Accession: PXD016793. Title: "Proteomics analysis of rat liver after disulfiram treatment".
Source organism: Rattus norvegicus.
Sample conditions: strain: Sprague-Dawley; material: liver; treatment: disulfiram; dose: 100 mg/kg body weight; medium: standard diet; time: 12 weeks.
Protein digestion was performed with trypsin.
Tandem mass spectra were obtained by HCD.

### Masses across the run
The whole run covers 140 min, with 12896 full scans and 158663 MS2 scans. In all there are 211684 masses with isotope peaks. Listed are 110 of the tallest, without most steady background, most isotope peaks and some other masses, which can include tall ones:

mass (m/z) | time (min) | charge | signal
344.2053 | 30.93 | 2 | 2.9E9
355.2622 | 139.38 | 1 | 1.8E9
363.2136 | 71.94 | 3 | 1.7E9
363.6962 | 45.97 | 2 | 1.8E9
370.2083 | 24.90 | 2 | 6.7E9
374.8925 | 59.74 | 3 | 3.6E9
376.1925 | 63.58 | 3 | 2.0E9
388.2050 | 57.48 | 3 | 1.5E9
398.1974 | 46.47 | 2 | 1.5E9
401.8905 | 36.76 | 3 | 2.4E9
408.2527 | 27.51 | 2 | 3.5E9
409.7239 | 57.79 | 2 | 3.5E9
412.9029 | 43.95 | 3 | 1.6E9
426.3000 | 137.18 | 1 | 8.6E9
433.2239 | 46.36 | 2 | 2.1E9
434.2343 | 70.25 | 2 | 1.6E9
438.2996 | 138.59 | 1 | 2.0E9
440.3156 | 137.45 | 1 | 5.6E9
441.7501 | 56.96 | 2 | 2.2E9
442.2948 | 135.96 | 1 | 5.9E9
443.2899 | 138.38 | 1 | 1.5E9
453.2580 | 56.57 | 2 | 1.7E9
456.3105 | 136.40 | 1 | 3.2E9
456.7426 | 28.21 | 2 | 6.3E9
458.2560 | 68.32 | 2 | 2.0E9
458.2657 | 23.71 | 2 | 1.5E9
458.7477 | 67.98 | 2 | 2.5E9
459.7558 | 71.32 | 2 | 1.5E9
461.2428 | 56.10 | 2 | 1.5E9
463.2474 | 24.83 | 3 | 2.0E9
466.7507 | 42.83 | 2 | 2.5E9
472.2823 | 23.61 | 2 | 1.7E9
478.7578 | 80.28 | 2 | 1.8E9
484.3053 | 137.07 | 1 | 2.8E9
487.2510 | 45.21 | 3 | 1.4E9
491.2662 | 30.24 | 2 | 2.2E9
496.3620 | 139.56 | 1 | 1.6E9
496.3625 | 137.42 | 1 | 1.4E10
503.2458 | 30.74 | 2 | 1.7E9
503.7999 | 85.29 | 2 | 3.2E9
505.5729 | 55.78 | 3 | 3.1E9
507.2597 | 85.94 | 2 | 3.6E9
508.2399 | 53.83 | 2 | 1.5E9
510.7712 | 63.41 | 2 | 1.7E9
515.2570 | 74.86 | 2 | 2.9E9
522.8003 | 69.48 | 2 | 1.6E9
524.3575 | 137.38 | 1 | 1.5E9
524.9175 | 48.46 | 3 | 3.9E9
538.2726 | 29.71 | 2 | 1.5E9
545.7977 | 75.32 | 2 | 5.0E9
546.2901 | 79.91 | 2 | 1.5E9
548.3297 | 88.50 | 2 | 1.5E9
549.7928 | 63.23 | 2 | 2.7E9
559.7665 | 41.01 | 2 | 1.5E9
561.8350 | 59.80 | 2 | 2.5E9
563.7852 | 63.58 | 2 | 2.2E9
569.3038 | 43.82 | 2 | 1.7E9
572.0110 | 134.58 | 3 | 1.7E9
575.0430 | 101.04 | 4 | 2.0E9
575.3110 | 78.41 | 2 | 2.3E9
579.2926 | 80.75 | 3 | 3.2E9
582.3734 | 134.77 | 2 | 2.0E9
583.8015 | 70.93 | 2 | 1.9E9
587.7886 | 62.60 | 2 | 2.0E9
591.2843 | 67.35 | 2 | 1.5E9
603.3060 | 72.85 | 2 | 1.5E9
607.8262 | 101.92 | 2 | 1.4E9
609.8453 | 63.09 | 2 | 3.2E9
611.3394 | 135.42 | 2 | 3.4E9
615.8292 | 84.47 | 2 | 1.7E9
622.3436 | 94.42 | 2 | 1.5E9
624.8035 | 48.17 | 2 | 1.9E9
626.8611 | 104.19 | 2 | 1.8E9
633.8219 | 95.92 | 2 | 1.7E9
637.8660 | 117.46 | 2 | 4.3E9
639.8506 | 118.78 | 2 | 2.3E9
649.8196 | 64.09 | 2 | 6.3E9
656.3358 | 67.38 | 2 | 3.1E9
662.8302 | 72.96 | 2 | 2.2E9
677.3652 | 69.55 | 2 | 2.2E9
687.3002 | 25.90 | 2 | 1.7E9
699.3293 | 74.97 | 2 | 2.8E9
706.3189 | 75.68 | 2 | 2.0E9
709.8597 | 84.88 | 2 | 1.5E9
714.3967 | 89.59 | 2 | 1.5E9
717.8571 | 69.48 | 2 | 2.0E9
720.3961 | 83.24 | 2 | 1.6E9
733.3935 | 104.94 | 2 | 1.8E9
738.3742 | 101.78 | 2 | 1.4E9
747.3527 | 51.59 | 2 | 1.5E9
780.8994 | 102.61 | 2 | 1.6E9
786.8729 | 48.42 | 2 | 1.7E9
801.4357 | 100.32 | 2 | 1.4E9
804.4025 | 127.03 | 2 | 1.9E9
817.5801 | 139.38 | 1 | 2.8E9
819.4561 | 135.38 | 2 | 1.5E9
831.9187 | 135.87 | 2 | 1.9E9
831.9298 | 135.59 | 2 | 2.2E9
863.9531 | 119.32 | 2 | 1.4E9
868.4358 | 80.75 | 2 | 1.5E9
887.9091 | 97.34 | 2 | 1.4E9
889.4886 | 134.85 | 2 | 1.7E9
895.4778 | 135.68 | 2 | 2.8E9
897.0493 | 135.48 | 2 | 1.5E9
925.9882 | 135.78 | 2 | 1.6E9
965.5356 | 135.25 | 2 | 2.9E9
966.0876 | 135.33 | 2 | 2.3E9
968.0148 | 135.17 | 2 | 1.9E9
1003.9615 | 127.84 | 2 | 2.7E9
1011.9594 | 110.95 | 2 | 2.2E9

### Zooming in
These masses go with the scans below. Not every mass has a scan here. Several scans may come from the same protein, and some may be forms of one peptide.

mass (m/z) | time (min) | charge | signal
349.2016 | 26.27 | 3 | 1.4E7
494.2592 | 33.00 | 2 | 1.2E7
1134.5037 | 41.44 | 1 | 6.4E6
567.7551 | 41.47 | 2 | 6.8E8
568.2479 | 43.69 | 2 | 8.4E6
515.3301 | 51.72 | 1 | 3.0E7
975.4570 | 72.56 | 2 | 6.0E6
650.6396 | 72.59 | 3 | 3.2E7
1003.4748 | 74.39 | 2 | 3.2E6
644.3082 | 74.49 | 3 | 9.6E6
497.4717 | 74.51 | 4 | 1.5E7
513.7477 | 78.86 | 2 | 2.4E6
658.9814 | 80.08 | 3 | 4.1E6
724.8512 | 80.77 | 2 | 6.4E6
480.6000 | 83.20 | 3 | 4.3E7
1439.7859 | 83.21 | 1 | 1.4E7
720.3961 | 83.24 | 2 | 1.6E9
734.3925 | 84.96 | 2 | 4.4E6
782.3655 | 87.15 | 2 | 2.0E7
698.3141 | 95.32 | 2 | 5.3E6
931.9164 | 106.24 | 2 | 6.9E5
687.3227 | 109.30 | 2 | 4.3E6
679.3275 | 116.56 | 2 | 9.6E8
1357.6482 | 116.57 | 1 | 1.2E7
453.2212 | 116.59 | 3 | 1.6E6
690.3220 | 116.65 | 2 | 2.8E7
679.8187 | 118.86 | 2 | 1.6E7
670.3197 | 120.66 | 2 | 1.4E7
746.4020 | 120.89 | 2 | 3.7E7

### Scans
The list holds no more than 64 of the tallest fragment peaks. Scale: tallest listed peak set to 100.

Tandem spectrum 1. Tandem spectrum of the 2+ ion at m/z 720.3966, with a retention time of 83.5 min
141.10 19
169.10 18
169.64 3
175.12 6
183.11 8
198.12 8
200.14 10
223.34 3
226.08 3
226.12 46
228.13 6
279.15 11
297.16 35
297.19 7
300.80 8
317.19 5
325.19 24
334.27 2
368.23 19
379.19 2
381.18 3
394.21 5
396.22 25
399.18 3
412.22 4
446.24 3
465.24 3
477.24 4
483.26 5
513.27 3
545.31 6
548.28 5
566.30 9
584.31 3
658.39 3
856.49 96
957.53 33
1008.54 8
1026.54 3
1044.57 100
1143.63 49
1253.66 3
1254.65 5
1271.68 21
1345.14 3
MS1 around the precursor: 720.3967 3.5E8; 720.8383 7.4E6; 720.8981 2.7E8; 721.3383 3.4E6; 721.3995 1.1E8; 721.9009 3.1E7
Fragment assignments:
- 175.12: y1
- 317.19: y3
- 446.24: y4
- 545.31: y5
- 658.39: y6
- 856.49: y8
- 957.53: y9
- 1044.57: y10
- 1143.63: y11
- 1271.68: y12
- 169.10: b2
- 297.16: b3
- 396.22: b4
- 483.26: b5
- 584.31: b6
- 1026.54: y10-H2O
- 279.15: b3-H2O
- 379.19: b4-NH3
- 465.24: b5-H2O
- 566.30: b6-H2O
- 141.10: a2
- 368.23: a4
- 198.12: internal PQ-CO
- 200.14: internal QV-CO
- 226.12: internal PQ
- 228.13: internal QV
- 325.19: internal PQV
- 412.22: internal PQVS
Proposed peptide: APQVSTPTLVEAAR
Probability correct: 99%

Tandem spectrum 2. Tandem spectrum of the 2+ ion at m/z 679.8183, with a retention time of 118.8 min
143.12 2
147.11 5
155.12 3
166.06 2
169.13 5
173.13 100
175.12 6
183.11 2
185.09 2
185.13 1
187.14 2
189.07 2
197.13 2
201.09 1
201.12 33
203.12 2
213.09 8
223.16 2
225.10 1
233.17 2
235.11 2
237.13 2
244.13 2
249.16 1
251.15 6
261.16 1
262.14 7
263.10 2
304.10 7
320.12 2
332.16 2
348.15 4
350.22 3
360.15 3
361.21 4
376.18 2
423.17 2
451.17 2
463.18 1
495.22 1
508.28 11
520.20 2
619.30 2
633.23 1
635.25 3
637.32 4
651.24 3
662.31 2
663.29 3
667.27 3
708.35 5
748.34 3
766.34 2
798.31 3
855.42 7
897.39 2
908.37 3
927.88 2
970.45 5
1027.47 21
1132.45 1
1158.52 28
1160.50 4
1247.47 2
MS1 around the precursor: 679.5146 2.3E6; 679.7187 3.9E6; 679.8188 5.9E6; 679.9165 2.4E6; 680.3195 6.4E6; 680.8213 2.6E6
Fragment assignments:
- 147.11: y1
- 262.14: y2
- 361.21: y3
- 508.28: y4
- 637.32: y5
- 708.35: y6
- 855.42: y7
- 970.45: y8
- 1027.47: y9
- 1158.52: y10
- 201.12: b2
- 332.16: b3
- 244.13: y2-H2O
- 619.30: y5-H2O
- 183.11: b2-H2O
- 173.13: a2
- 189.07: internal MG
- 235.11: internal DF-CO
- 263.10: internal DF
- 304.10: internal MGD
- 320.12: internal GDF
- 348.15: internal FAQ[Deamidated]
- 376.18: internal Q[Deamidated]FV
- 451.17: internal MGDF
- 463.18: internal DFAQ[Deamidated]
Proposed peptide: TVMGDFAQ[Deamidated]FVDK
Probability correct: 99%

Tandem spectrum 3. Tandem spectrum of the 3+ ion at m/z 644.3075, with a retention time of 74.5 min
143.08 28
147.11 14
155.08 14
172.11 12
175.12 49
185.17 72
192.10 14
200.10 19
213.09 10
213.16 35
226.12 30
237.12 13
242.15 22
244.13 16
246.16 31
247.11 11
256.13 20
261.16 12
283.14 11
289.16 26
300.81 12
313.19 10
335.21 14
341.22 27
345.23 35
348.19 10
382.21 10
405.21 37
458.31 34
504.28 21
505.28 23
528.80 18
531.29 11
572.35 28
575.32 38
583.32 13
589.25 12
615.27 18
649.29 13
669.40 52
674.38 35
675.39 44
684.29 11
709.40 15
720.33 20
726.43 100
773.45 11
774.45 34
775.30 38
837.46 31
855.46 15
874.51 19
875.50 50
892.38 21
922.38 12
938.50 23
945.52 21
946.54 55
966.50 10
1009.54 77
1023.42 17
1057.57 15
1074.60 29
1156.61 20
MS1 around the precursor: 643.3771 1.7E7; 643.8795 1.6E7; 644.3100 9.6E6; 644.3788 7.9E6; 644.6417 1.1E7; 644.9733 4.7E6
Fragment assignments:
- 175.12: y1
- 246.16: y2
- 345.23: y3
- 458.31: y4
- 572.35: y5
- 669.40: y6
- 335.21: y6++
- 726.43: y7
- 855.46: y8
- 938.50: y9
- 1009.54: y10
- 505.28: y10++
- 1156.61: y11
- 143.08: b2
- 615.27: b6
- 775.30: b7
- 922.38: b8
- 709.40: y7-NH3
- 837.46: y8-H2O
- 382.21: internal GPNL
Proposed peptide: AADKDNC[Carbamidomethyl]FAT[Dehydrated]EGPNLVAR
Probability correct: 75%
Next best: AADKDNC[Carbamidomethyl]FATE[Dehydrated]GPNLVAR - 15%
These differ only in where the modification sits.

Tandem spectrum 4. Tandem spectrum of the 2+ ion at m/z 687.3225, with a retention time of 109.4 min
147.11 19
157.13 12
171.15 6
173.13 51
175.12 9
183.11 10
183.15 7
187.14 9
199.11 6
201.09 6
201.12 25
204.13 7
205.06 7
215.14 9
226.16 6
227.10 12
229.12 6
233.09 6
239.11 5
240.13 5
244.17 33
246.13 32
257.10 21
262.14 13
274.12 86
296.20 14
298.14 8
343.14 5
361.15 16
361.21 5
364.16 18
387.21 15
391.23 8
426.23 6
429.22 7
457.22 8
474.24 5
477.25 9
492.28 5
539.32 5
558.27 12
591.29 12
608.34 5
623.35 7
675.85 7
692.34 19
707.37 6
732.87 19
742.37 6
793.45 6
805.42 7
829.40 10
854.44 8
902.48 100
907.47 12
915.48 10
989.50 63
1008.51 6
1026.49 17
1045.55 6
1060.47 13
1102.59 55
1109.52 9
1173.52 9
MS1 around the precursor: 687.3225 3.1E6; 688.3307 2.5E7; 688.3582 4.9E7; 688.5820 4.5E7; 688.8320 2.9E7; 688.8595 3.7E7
Relative to scan 2, the neutral mass is about 15.01 Da heavier. Recurring here: that scan's b2, y1, y2 and y3. Shifted by that mass: that scan's y10 to 1173.52.
Fragment assignments:
- 147.11: y1
- 262.14: y2
- 361.21: y3
- 707.37: y6
- 854.44: y7
- 1026.49: y9
- 1173.52: y10
- 201.12: b2
- 1109.52: y10-CH4SO
- 183.11: b2-H2O
- 173.13: a2
Proposed peptide: TVM[Oxidation]GDFAQFVDK
Probability correct: 99%

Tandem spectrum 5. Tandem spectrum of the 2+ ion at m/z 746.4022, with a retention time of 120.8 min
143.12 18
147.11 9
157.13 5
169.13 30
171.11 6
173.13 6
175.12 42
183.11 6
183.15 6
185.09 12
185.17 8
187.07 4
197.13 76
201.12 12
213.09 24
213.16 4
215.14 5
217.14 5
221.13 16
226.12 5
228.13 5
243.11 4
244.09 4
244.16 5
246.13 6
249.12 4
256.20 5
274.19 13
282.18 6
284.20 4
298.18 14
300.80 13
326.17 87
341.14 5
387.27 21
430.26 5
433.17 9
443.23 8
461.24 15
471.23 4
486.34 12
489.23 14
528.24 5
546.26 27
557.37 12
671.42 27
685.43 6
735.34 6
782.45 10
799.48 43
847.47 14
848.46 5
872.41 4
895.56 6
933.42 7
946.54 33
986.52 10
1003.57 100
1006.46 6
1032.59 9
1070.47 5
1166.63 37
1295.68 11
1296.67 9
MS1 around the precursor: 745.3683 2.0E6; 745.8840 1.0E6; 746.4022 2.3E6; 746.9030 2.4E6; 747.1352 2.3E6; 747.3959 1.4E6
Fragment assignments:
- 175.12: y1
- 274.19: y2
- 387.27: y3
- 486.34: y4
- 557.37: y5
- 671.42: y6
- 799.48: y7
- 946.54: y8
- 1003.57: y9
- 1166.63: y10
- 1295.68: y11
- 197.13: b2
- 326.17: b3
- 489.23: b4
- 546.26: b5
- 1006.46: b9
- 782.45: y7-NH3
- 471.23: b4-H2O
- 528.24: b5-H2O
- 169.13: a2
- 298.18: a3
- 461.24: a4
- 143.12: internal AV-CO
- 171.11: internal AV
- 185.17: internal VL-CO
- 187.07: internal GE
- 213.16: internal VL
- 284.20: internal AVL
Proposed peptide: [Delta:H(2)C(2)]-LGEYGFQNAVLVR
Probability correct: 90%

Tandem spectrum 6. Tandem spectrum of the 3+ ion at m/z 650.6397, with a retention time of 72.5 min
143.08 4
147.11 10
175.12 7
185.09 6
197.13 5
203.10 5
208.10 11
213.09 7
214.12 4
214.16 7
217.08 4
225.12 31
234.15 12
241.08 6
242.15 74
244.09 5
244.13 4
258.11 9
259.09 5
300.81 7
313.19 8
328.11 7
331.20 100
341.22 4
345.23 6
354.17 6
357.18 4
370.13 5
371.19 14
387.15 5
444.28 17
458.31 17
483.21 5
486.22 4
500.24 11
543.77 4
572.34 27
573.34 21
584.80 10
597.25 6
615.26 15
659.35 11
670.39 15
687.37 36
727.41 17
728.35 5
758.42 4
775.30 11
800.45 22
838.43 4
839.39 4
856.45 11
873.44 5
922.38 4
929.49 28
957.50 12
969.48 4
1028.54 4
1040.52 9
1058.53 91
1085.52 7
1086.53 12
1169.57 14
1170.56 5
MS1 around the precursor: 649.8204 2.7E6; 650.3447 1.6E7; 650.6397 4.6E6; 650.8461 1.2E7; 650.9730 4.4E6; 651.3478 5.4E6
Fragment assignments:
- 175.12: y1
- 345.23: y3
- 458.31: y4
- 573.34: y5
- 670.39: y6
- 727.41: y7
- 856.45: y8
- 957.50: y9
- 1028.54: y10
- 143.08: b2
- 258.11: b3
- 775.30: b7
- 922.38: b8
- 838.43: y8-H2O
- 185.09: b4-NH3++
Proposed peptide: AADKDNC[Carbamidomethyl]FATEGPN[Deamidated]LVAR
Probability correct: 99%

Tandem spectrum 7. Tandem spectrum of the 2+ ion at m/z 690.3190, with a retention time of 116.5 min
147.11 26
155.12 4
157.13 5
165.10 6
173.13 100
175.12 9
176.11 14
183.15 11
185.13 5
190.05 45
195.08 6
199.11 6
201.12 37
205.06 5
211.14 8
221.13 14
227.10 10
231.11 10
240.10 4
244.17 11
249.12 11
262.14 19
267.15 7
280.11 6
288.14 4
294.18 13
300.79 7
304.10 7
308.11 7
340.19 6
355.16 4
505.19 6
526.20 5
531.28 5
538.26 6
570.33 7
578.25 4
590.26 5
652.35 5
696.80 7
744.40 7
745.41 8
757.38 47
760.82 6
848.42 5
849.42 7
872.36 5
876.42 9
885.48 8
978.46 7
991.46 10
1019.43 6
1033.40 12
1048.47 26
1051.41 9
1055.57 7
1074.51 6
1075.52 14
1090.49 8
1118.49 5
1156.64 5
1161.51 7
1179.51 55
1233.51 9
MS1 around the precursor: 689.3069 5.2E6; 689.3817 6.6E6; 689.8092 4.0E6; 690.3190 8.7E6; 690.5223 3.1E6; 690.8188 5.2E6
Compared with scan 4, the neutral mass is about 5.99 Da heavier. Shared peaks include that scan's b2, y1 and y2. Shifted by that mass: that scan's y10 to 1179.51.
Fragment assignments:
- 147.11: y1
- 262.14: y2
- 991.46: y8
- 1048.47: y9
- 1179.51: y10
- 590.26: y10++
- 201.12: b2
- 526.20: b5
- 872.36: b8
- 1019.43: b9
- 1118.49: b10
- 1233.51: b11
- 1161.51: y10-H2O
- 173.13: a2
- 288.14: internal VMG
Proposed peptide: TVMGDFAQFVDK with a sodium ion in place of a proton (+21.982 Da); the site is not settled
Probability correct: 90%

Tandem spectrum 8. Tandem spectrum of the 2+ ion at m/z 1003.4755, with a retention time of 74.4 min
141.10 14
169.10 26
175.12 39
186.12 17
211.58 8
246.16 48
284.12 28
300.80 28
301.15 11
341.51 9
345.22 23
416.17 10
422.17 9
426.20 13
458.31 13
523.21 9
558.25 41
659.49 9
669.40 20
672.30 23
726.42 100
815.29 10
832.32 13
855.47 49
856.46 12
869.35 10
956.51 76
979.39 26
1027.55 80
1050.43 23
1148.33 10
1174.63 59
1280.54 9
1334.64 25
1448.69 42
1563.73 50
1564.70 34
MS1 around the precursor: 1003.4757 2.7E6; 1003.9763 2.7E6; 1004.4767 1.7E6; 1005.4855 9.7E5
Compared with scan 6, the neutral mass is about 56.04 Da heavier. The peaks in common include that scan's y1, y3 and y4. Moved by the same mass: scan 6's y6 to 726.42 (y7 here).
Fragment assignments:
- 175.12: y1
- 246.16: y2
- 345.22: y3
- 458.31: y4
- 669.40: y6
- 726.42: y7
- 855.47: y8
- 956.51: y9
- 1027.55: y10
- 1174.63: y11
- 1334.64: y12
- 1448.69: y13
- 1563.73: y14
- 558.25: b5
- 672.30: b6
- 832.32: b7
- 979.39: b8
- 1050.43: b9
- 1280.54: b11
- 426.20: b4-NH3
- 815.29: b7-NH3
- 284.12: internal EGP
Proposed peptide: [Carbamidomethyl]-AADKDNC[Carbamidomethyl]FATEGPNLVAR
Probability correct: 55%
Next best: AADK[Carbamidomethyl]DNC[Carbamidomethyl]FATEGPNLVAR - 20%
These differ only in where the modification sits.

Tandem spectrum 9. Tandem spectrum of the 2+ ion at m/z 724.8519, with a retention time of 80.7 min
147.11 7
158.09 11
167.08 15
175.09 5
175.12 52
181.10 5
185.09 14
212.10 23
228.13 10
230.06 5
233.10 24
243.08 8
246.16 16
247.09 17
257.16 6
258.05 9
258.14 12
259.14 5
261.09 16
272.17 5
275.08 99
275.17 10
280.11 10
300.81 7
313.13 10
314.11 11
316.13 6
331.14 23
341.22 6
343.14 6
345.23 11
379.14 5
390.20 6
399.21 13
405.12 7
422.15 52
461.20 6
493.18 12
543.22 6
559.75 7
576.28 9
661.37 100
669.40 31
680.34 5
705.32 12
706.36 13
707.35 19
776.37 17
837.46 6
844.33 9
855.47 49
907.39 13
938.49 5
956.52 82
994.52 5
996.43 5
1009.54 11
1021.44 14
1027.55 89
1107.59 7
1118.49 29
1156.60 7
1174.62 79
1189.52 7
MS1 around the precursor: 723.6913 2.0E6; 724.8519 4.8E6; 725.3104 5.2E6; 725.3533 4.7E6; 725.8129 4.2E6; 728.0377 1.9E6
Fragment assignments:
- 175.12: y1
- 246.16: y2
- 345.23: y3
- 669.40: y6
- 855.47: y8
- 956.52: y9
- 1027.55: y10
- 1174.62: y11
- 275.08: b2
- 422.15: b3
- 493.18: b4
- 158.09: y1-NH3
- 837.46: y8-H2O
- 1009.54: y10-H2O
- 1156.60: y11-H2O
- 258.05: b2-NH3
- 405.12: b3-NH3
- 247.09: a2
- 212.10: internal PN
- 228.13: internal NL
- 379.14: internal C[Carbamidomethyl]FA
Proposed peptide: NC[Carbamidomethyl]FATEGPNLVAR
Probability correct: 99%

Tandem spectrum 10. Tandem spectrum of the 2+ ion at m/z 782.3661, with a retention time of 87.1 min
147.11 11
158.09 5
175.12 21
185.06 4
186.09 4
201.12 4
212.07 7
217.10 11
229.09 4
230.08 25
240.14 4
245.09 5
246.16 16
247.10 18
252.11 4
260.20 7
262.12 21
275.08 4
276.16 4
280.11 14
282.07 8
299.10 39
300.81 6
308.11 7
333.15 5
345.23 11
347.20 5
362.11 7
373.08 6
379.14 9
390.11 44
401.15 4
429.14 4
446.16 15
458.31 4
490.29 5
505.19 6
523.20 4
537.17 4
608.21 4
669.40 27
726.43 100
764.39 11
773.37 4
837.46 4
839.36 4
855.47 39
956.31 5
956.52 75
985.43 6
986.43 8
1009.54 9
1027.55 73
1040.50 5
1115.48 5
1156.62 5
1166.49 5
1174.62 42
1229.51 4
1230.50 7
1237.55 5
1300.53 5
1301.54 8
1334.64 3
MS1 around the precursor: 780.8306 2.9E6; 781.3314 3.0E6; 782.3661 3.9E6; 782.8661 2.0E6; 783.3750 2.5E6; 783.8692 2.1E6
Against scan 9, this peptide measures about 115.03 Da heavier. Shared peaks include that scan's y1, y2, y3, y6, y8, y9, y10 and y11. Shifted by that mass: that scan's b2 to 390.11 (b3 here), b3 to 537.17 (b4 here), b4 to 608.21 (b5 here).
Fragment assignments:
- 175.12: y1
- 246.16: y2
- 345.23: y3
- 458.31: y4
- 669.40: y6
- 726.43: y7
- 855.47: y8
- 956.52: y9
- 1027.55: y10
- 1174.62: y11
- 1334.64: y12
- 230.08: b2
- 390.11: b3
- 537.17: b4
- 608.21: b5
- 158.09: y1-NH3
- 837.46: y8-H2O
- 1009.54: y10-H2O
- 1156.62: y11-H2O
- 212.07: b2-H2O
- 373.08: b3-NH3
- 1301.54: b12-NH3
- 362.11: a3
- 275.08: internal NC[Carbamidomethyl]
- 280.11: internal C[Carbamidomethyl]F-CO
- 308.11: internal C[Carbamidomethyl]F
- 379.14: internal C[Carbamidomethyl]FA
Proposed peptide: DNC[Carbamidomethyl]FATEGPNLVAR
Probability correct: 99%

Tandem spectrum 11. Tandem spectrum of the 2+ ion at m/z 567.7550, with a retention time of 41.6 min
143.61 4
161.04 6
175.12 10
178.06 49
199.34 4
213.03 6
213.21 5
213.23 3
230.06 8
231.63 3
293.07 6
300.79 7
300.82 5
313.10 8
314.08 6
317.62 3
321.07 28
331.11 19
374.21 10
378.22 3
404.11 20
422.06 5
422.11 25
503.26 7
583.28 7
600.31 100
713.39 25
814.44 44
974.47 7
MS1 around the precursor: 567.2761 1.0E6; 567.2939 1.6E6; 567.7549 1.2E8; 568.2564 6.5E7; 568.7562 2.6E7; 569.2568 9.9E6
Fragment assignments:
- 175.12: y1
- 374.21: y3
- 503.26: y4
- 600.31: y5
- 713.39: y6
- 814.44: y7
- 974.47: y8
- 321.07: b2
- 422.11: b3
- 583.28: y5-NH3
- 404.11: b3-H2O
- 293.07: a2
Proposed peptide: C[Carbamidomethyl]C[Carbamidomethyl]TLPEAQR
Probability correct: 99%

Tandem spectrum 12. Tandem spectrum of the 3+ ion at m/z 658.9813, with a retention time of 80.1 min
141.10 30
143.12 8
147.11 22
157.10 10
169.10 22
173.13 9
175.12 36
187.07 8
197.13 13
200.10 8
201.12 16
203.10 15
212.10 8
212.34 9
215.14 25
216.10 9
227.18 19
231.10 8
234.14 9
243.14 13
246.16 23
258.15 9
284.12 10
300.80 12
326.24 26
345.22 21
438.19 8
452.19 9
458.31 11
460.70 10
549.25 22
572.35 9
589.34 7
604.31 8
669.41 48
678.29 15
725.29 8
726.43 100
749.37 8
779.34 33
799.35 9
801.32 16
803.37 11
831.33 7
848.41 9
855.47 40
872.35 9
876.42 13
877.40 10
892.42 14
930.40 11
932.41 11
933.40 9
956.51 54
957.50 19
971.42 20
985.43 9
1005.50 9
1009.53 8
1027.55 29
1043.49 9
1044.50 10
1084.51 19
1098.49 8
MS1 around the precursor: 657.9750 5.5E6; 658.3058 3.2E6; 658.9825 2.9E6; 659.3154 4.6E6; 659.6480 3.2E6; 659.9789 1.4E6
Against scan 6, this peptide measures about 25.02 Da heavier. Recurring here: that scan's y1, y3 and y4.
Fragment assignments:
- 175.12: y1
- 246.16: y2
- 345.22: y3
- 458.31: y4
- 572.35: y5
- 669.41: y6
- 726.43: y7
- 855.47: y8
- 956.51: y9
- 1027.55: y10
- 169.10: b2
- 284.12: b3
- 801.32: b7
- 141.10: a2
- 187.07: internal AD
- 203.10: internal TE-CO
- 212.10: internal PN
- 231.10: internal TE
Proposed peptide: [Delta:H(2)C(2)]-AADKDNC[Carbamidomethyl]FATEGPNLVAR
Probability correct: 90%

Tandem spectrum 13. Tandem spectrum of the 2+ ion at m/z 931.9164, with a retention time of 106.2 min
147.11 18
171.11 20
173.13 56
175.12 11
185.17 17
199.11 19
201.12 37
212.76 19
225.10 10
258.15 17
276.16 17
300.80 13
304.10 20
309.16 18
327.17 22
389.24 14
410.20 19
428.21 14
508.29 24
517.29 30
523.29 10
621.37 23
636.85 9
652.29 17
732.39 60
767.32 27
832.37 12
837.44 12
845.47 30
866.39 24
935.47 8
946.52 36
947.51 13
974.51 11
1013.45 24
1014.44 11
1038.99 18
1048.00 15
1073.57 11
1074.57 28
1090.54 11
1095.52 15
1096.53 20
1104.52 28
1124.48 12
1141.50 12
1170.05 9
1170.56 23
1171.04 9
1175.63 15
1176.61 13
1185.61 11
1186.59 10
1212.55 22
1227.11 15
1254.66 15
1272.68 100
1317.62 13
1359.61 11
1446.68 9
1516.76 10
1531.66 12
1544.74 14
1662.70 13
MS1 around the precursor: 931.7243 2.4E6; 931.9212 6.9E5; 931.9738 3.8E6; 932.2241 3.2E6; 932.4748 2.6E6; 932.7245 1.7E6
Compared with scan 7, this peptide measures about 483.19 Da heavier. The peaks in common include that scan's b2 and y1. Shifted by that mass: that scan's y9 to 1531.66 (y12 here), y10 to 1662.70 (y13 here).
Fragment assignments:
- 147.11: y1
- 652.29: y4
- 767.32: y5
- 866.39: y6
- 1013.45: y7
- 1141.50: y8
- 1212.55: y9
- 1359.61: y10
- 1531.66: y12
- 1662.70: y13
- 201.12: b2
- 1096.53: b10
- 1124.48: y8-NH3
- 832.37: b8-H2O
- 173.13: a2
- 304.10: internal MGD
Proposed peptide: TVMGDFAQFVDK[Carbamidomethyl]C[Carbamidomethyl]C[Carbamidomethyl]K
Probability correct: 75%

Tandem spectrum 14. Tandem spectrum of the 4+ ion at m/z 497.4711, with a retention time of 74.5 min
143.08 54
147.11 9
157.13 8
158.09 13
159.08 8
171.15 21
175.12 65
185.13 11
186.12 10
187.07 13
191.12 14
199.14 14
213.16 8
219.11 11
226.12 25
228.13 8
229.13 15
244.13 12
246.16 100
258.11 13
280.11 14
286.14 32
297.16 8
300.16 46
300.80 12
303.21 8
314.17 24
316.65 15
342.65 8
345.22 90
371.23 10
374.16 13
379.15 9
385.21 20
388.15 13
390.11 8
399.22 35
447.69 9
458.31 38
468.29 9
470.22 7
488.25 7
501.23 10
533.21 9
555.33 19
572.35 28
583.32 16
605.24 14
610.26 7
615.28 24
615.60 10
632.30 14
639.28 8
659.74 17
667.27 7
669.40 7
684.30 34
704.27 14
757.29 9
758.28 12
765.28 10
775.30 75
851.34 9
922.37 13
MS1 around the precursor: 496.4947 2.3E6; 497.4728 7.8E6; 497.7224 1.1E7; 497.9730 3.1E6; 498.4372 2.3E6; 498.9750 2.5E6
Against scan 12, this peptide measures about 11.93 Da heavier. Recurring here: that scan's y1, y2, y3, y4, y5 and y6.
Fragment assignments:
- 175.12: y1
- 246.16: y2
- 345.22: y3
- 458.31: y4
- 572.35: y5
- 669.40: y6
- 615.60: y16+++
- 639.28: y17+++
- 143.08: b2
- 258.11: b3
- 501.23: b5
- 615.28: b6
- 775.30: b7
- 388.15: b7++
- 922.37: b8
- 659.74: b12++
- 765.28: b14++
- 158.09: y1-NH3
- 229.13: y2-NH3
- 555.33: y5-NH3
- 757.29: b7-H2O
- 758.28: b7-NH3
- 379.15: b7-H2O++
- 159.08: internal AD-CO
- 187.07: internal AD
- 191.12: internal FA-CO
- 213.16: internal LV
- 219.11: internal FA
- 228.13: internal NL
- 244.13: internal DK
- 390.11: internal DNC[Carbamidomethyl]
Proposed peptide: AADKDNC[Carbamidomethyl]FATEGPNLVAR, carrying a calcium ion in place of two protons (+37.947 Da) at an undetermined site
Probability correct: 90%

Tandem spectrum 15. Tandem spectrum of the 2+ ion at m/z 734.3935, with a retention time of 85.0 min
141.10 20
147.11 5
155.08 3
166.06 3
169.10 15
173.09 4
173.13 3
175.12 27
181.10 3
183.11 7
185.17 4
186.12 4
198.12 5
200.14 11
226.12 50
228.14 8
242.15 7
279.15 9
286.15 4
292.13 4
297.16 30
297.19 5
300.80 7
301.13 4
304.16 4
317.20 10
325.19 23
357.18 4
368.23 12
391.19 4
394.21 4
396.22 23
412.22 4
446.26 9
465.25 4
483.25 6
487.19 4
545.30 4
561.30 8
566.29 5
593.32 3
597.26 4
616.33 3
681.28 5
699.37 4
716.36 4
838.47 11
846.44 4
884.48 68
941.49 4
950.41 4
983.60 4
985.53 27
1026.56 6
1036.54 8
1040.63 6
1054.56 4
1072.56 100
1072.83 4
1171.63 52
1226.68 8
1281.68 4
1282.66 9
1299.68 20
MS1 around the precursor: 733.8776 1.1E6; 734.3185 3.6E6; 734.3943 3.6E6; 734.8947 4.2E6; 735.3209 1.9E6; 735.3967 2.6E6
Relative to scan 1, the neutral mass is about 27.99 Da heavier. The peaks in common include scan 1's b2, b3, b4, b5, y1, y3 and y5. Moved by the same mass: scan 1's y8 to 884.48, y9 to 985.53, y10 to 1072.56, y11 to 1171.63, y12 to 1299.68.
Fragment assignments:
- 175.12: y1
- 317.20: y3
- 545.30: y5
- 884.48: y8
- 985.53: y9
- 1072.56: y10
- 1171.63: y11
- 1299.68: y12
- 169.10: b2
- 297.16: b3
- 396.22: b4
- 483.25: b5
- 1054.56: y10-H2O
- 1281.68: y12-H2O
- 1282.66: y12-NH3
- 279.15: b3-H2O
- 465.25: b5-H2O
- 566.29: b6-H2O
- 141.10: a2
- 368.23: a4
- 198.12: internal PQ-CO
- 200.14: internal QV-CO
- 226.12: internal PQ
- 228.14: internal QV
- 325.19: internal PQV
- 412.22: internal PQVS
Proposed peptide: APQVSTPT[Formyl]LVEAAR
Probability correct: 85%

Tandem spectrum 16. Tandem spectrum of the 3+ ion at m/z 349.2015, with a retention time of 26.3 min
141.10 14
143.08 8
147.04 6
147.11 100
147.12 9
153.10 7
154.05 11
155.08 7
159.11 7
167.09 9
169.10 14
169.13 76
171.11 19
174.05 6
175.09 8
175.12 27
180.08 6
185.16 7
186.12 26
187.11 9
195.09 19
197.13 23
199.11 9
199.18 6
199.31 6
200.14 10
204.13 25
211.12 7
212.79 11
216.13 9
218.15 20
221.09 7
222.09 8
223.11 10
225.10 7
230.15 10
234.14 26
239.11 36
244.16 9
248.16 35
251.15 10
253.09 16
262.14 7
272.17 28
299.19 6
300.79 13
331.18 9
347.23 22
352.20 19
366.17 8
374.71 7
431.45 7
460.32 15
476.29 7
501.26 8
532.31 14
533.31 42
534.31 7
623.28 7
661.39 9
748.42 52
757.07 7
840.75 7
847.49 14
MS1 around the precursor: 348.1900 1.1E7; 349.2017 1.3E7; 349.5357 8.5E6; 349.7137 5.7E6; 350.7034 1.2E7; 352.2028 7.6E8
Fragment assignments:
- 147.11: y1
- 248.16: y2
- 347.23: y3
- 661.39: y5
- 748.42: y6
- 374.71: y6++
- 847.49: y7
- 199.11: b2
- 230.15: y2-H2O
- 171.11: a2
- 501.26: internal VSEK[Carbamidomethyl]
Proposed peptide: TPVSEK[Carbamidomethyl]VTK
Probability correct: 65%
Next best: TPVSE[Carbamidomethyl]KVTK - 10%
These differ only in where the modification sits.

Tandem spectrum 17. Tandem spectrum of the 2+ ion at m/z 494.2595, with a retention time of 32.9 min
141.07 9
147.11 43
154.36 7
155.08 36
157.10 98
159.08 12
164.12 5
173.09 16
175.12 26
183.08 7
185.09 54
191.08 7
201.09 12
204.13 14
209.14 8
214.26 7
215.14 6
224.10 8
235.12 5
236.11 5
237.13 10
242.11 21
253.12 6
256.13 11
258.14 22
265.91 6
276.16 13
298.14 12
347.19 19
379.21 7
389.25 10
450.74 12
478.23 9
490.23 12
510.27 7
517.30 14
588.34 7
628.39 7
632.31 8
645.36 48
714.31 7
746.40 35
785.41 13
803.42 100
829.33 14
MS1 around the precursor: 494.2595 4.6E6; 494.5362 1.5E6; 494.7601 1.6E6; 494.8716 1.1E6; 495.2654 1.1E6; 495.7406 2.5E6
Fragment assignments:
- 147.11: y1
- 276.16: y2
- 347.19: y3
- 517.30: y5
- 588.34: y6
- 645.36: y7
- 746.40: y8
- 803.42: y9
- 450.74: y10++
- 185.09: b2
- 242.11: b3
- 258.14: y2-H2O
- 785.41: y9-H2O
- 224.10: b3-H2O
- 157.10: a2
- 141.07: internal GT-H2O
- 155.08: internal PG
- 159.08: internal GT
- 173.09: internal AE-CO
- 183.08: internal AE-H2O
- 201.09: internal AE
- 256.13: internal PGT
Proposed peptide: SPGTGAGLAEK
Probability correct: 99%

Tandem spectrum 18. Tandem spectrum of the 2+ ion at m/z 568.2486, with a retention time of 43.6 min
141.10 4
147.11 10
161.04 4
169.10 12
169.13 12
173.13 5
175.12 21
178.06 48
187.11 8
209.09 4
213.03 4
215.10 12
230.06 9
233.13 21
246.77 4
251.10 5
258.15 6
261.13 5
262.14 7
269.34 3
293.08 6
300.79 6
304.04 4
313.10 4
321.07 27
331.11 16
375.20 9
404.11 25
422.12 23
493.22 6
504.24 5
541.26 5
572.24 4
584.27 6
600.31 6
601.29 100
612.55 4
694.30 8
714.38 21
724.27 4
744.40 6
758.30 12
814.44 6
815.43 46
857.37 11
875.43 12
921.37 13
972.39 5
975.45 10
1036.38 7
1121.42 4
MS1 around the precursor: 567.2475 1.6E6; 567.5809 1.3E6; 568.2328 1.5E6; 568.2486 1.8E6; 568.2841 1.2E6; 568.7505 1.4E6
Relative to scan 11, this peptide measures about 0.99 Da heavier. The peaks in common include scan 11's b2, b3 and y1. Shifted by that mass: that scan's y3 to 375.20, y4 to 504.24, y5 to 601.29, y6 to 714.38, y7 to 815.43.
Fragment assignments:
- 175.12: y1
- 375.20: y3
- 504.24: y4
- 601.29: y5
- 714.38: y6
- 815.43: y7
- 975.45: y8
- 321.07: b2
- 422.12: b3
- 584.27: y5-NH3
- 404.11: b3-H2O
- 293.08: a2
Proposed peptide: C[Carbamidomethyl]C[Carbamidomethyl]TLPEAQ[Deamidated]R
Probability correct: 98%

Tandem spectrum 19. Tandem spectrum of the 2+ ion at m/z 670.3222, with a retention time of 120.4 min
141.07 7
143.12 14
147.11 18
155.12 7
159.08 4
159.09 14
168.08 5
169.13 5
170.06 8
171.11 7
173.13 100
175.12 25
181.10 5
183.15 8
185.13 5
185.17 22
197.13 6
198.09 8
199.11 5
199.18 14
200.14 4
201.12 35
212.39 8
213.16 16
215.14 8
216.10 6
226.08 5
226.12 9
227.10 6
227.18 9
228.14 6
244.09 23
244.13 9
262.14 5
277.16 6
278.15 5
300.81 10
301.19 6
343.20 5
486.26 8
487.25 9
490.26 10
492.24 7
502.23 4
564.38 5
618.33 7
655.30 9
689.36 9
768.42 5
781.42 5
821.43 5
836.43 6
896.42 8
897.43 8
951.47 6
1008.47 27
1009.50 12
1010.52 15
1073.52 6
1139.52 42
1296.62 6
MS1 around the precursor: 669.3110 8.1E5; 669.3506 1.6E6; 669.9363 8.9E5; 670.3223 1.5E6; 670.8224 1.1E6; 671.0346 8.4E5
Against scan 2, the neutral mass is about 18.99 Da lighter. Shared peaks include scan 2's b2 and y1. Shifted by that mass: that scan's y5 to 618.33, y6 to 689.36, y7 to 836.43, y8 to 951.47, y9 to 1008.47.
Fragment assignments:
- 147.11: y1
- 244.13: y2
- 343.20: y3
- 490.26: y4
- 618.33: y5
- 689.36: y6
- 836.43: y7
- 951.47: y8
- 1008.47: y9
- 1139.52: y10
- 201.12: b2
- 226.12: y2-H2O
- 227.10: y2-NH3
- 173.13: a2
Proposed peptide: TVMGDFAQFVD[Dehydrated]K
Probability correct: 90%

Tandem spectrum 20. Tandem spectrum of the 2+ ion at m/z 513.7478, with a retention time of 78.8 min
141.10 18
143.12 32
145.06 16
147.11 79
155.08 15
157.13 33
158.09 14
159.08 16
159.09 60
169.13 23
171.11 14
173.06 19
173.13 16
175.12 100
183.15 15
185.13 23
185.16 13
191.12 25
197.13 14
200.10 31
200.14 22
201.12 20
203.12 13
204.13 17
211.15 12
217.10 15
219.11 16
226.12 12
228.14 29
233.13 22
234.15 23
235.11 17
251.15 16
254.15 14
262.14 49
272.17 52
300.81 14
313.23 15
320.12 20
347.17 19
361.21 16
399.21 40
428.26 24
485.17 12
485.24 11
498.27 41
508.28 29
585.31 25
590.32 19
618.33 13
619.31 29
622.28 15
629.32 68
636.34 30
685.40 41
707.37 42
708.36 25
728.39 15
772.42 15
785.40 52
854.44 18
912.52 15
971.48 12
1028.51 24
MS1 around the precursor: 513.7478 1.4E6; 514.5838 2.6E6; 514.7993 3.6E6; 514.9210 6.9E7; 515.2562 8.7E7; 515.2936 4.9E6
Against scan 2, this peptide measures about 332.14 Da lighter. Shared peaks include that scan's y1, y2, y3 and y4.
Fragment assignments:
- 147.11: y1
- 262.14: y2
- 361.21: y3
- 508.28: y4
- 636.34: y5
- 707.37: y6
- 854.44: y7
- 485.24: y8++
- 173.06: b2
- 320.12: b3
- 618.33: y5-H2O
- 619.31: y5-NH3
- 145.06: a2
- 347.17: internal FAQ
Proposed peptide: GDFAQFVDK
Probability correct: 99%

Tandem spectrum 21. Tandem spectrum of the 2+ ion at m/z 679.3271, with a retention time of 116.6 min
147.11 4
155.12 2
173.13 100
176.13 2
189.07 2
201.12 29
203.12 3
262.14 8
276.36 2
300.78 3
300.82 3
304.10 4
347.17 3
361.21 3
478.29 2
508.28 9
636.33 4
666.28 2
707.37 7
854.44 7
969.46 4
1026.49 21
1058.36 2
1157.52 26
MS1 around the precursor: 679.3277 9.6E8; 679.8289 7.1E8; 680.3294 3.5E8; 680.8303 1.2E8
Compared with scan 2, this peptide measures about 0.98 Da lighter. Shared peaks include that scan's b2, y1, y2, y3 and y4. Moved by the same mass: that scan's y5 to 636.33, y6 to 707.37, y7 to 854.44, y8 to 969.46, y9 to 1026.49.
Fragment assignments:
- 147.11: y1
- 262.14: y2
- 361.21: y3
- 508.28: y4
- 636.33: y5
- 707.37: y6
- 854.44: y7
- 969.46: y8
- 1026.49: y9
- 1157.52: y10
- 201.12: b2
- 173.13: a2
- 189.07: internal MG
- 304.10: internal MGD
- 347.17: internal FAQ
Proposed peptide: TVMGDFAQFVDK
Probability correct: 99%

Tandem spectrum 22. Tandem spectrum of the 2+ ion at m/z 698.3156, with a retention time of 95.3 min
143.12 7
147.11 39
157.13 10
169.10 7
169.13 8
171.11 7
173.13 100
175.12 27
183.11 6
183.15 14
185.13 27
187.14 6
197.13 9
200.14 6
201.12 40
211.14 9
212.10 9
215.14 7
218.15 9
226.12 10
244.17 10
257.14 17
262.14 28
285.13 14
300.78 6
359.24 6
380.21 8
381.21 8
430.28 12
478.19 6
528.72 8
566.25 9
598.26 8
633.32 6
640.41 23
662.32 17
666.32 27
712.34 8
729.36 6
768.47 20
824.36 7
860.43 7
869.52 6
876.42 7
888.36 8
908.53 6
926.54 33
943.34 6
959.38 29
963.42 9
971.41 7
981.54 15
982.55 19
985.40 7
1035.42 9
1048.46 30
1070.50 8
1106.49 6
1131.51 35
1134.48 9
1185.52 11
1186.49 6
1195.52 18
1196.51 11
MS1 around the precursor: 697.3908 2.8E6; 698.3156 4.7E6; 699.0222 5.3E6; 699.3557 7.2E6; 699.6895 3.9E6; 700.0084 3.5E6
Fragment assignments: -
Proposed peptide: none found

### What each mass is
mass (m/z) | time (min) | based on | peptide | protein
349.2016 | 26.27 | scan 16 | TPVSEK[Carbamidomethyl]VTK (uncertain) | Alb, if the peptide is right
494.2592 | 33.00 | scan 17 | SPGTGAGLAEK | Gjb1
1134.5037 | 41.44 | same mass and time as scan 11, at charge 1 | C[Carbamidomethyl]C[Carbamidomethyl]TLPEAQR | Alb
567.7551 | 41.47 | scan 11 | C[Carbamidomethyl]C[Carbamidomethyl]TLPEAQR | Alb
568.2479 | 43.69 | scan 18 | C[Carbamidomethyl]C[Carbamidomethyl]TLPEAQ[Deamidated]R | Alb
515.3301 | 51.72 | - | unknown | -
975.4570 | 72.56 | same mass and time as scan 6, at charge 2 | AADKDNC[Carbamidomethyl]FATEGPN[Deamidated]LVAR | Alb
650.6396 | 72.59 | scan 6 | AADKDNC[Carbamidomethyl]FATEGPN[Deamidated]LVAR | Alb
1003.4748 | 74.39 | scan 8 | [Carbamidomethyl]-AADKDNC[Carbamidomethyl]FATEGPNLVAR (uncertain) | Alb, if the peptide is right
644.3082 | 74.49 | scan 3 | AADKDNC[Carbamidomethyl]FAT[Dehydrated]EGPNLVAR (site uncertain) | Alb
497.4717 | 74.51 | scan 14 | AADKDNC[Carbamidomethyl]FATEGPNLVAR with a calcium ion in place of two protons (+37.947 Da) (unlocalised) | Alb
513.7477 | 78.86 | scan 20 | GDFAQFVDK | Alb
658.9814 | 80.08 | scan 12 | [Delta:H(2)C(2)]-AADKDNC[Carbamidomethyl]FATEGPNLVAR | Alb
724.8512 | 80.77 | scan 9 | NC[Carbamidomethyl]FATEGPNLVAR | Alb
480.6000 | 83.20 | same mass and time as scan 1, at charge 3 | APQVSTPTLVEAAR | Alb
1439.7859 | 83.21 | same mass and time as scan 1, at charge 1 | APQVSTPTLVEAAR | Alb
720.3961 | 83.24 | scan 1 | APQVSTPTLVEAAR | Alb
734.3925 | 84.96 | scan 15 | APQVSTPT[Formyl]LVEAAR | Alb
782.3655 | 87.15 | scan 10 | DNC[Carbamidomethyl]FATEGPNLVAR | Alb
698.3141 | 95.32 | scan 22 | unknown | -
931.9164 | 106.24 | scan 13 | TVMGDFAQFVDK[Carbamidomethyl]C[Carbamidomethyl]C[Carbamidomethyl]K (uncertain) | Alb, if the peptide is right
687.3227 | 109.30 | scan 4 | TVM[Oxidation]GDFAQFVDK | Alb
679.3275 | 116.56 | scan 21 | TVMGDFAQFVDK | Alb
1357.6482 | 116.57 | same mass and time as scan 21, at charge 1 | TVMGDFAQFVDK | Alb
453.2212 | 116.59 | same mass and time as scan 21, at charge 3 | TVMGDFAQFVDK | Alb
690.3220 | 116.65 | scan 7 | TVMGDFAQFVDK + a sodium ion in place of a proton (+21.982 Da) (site open) | Alb
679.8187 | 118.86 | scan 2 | TVMGDFAQ[Deamidated]FVDK | Alb
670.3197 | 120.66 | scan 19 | TVMGDFAQFVD[Dehydrated]K | Alb
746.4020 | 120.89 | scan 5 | [Delta:H(2)C(2)]-LGEYGFQNAVLVR | Alb

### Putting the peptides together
- Scans 1, 2, 3, 4, 5, 6, 7, 9, 10, 11, 12, 14, 15, 18, 19, 20 and 21: 8 peptides of Albumin (Alb, P02770). These scans cover residues 422-434, 439-452, 461-469, 570-581 and 585-602 of its 608 residues. Scans 8, 13 and 16 may belong here too.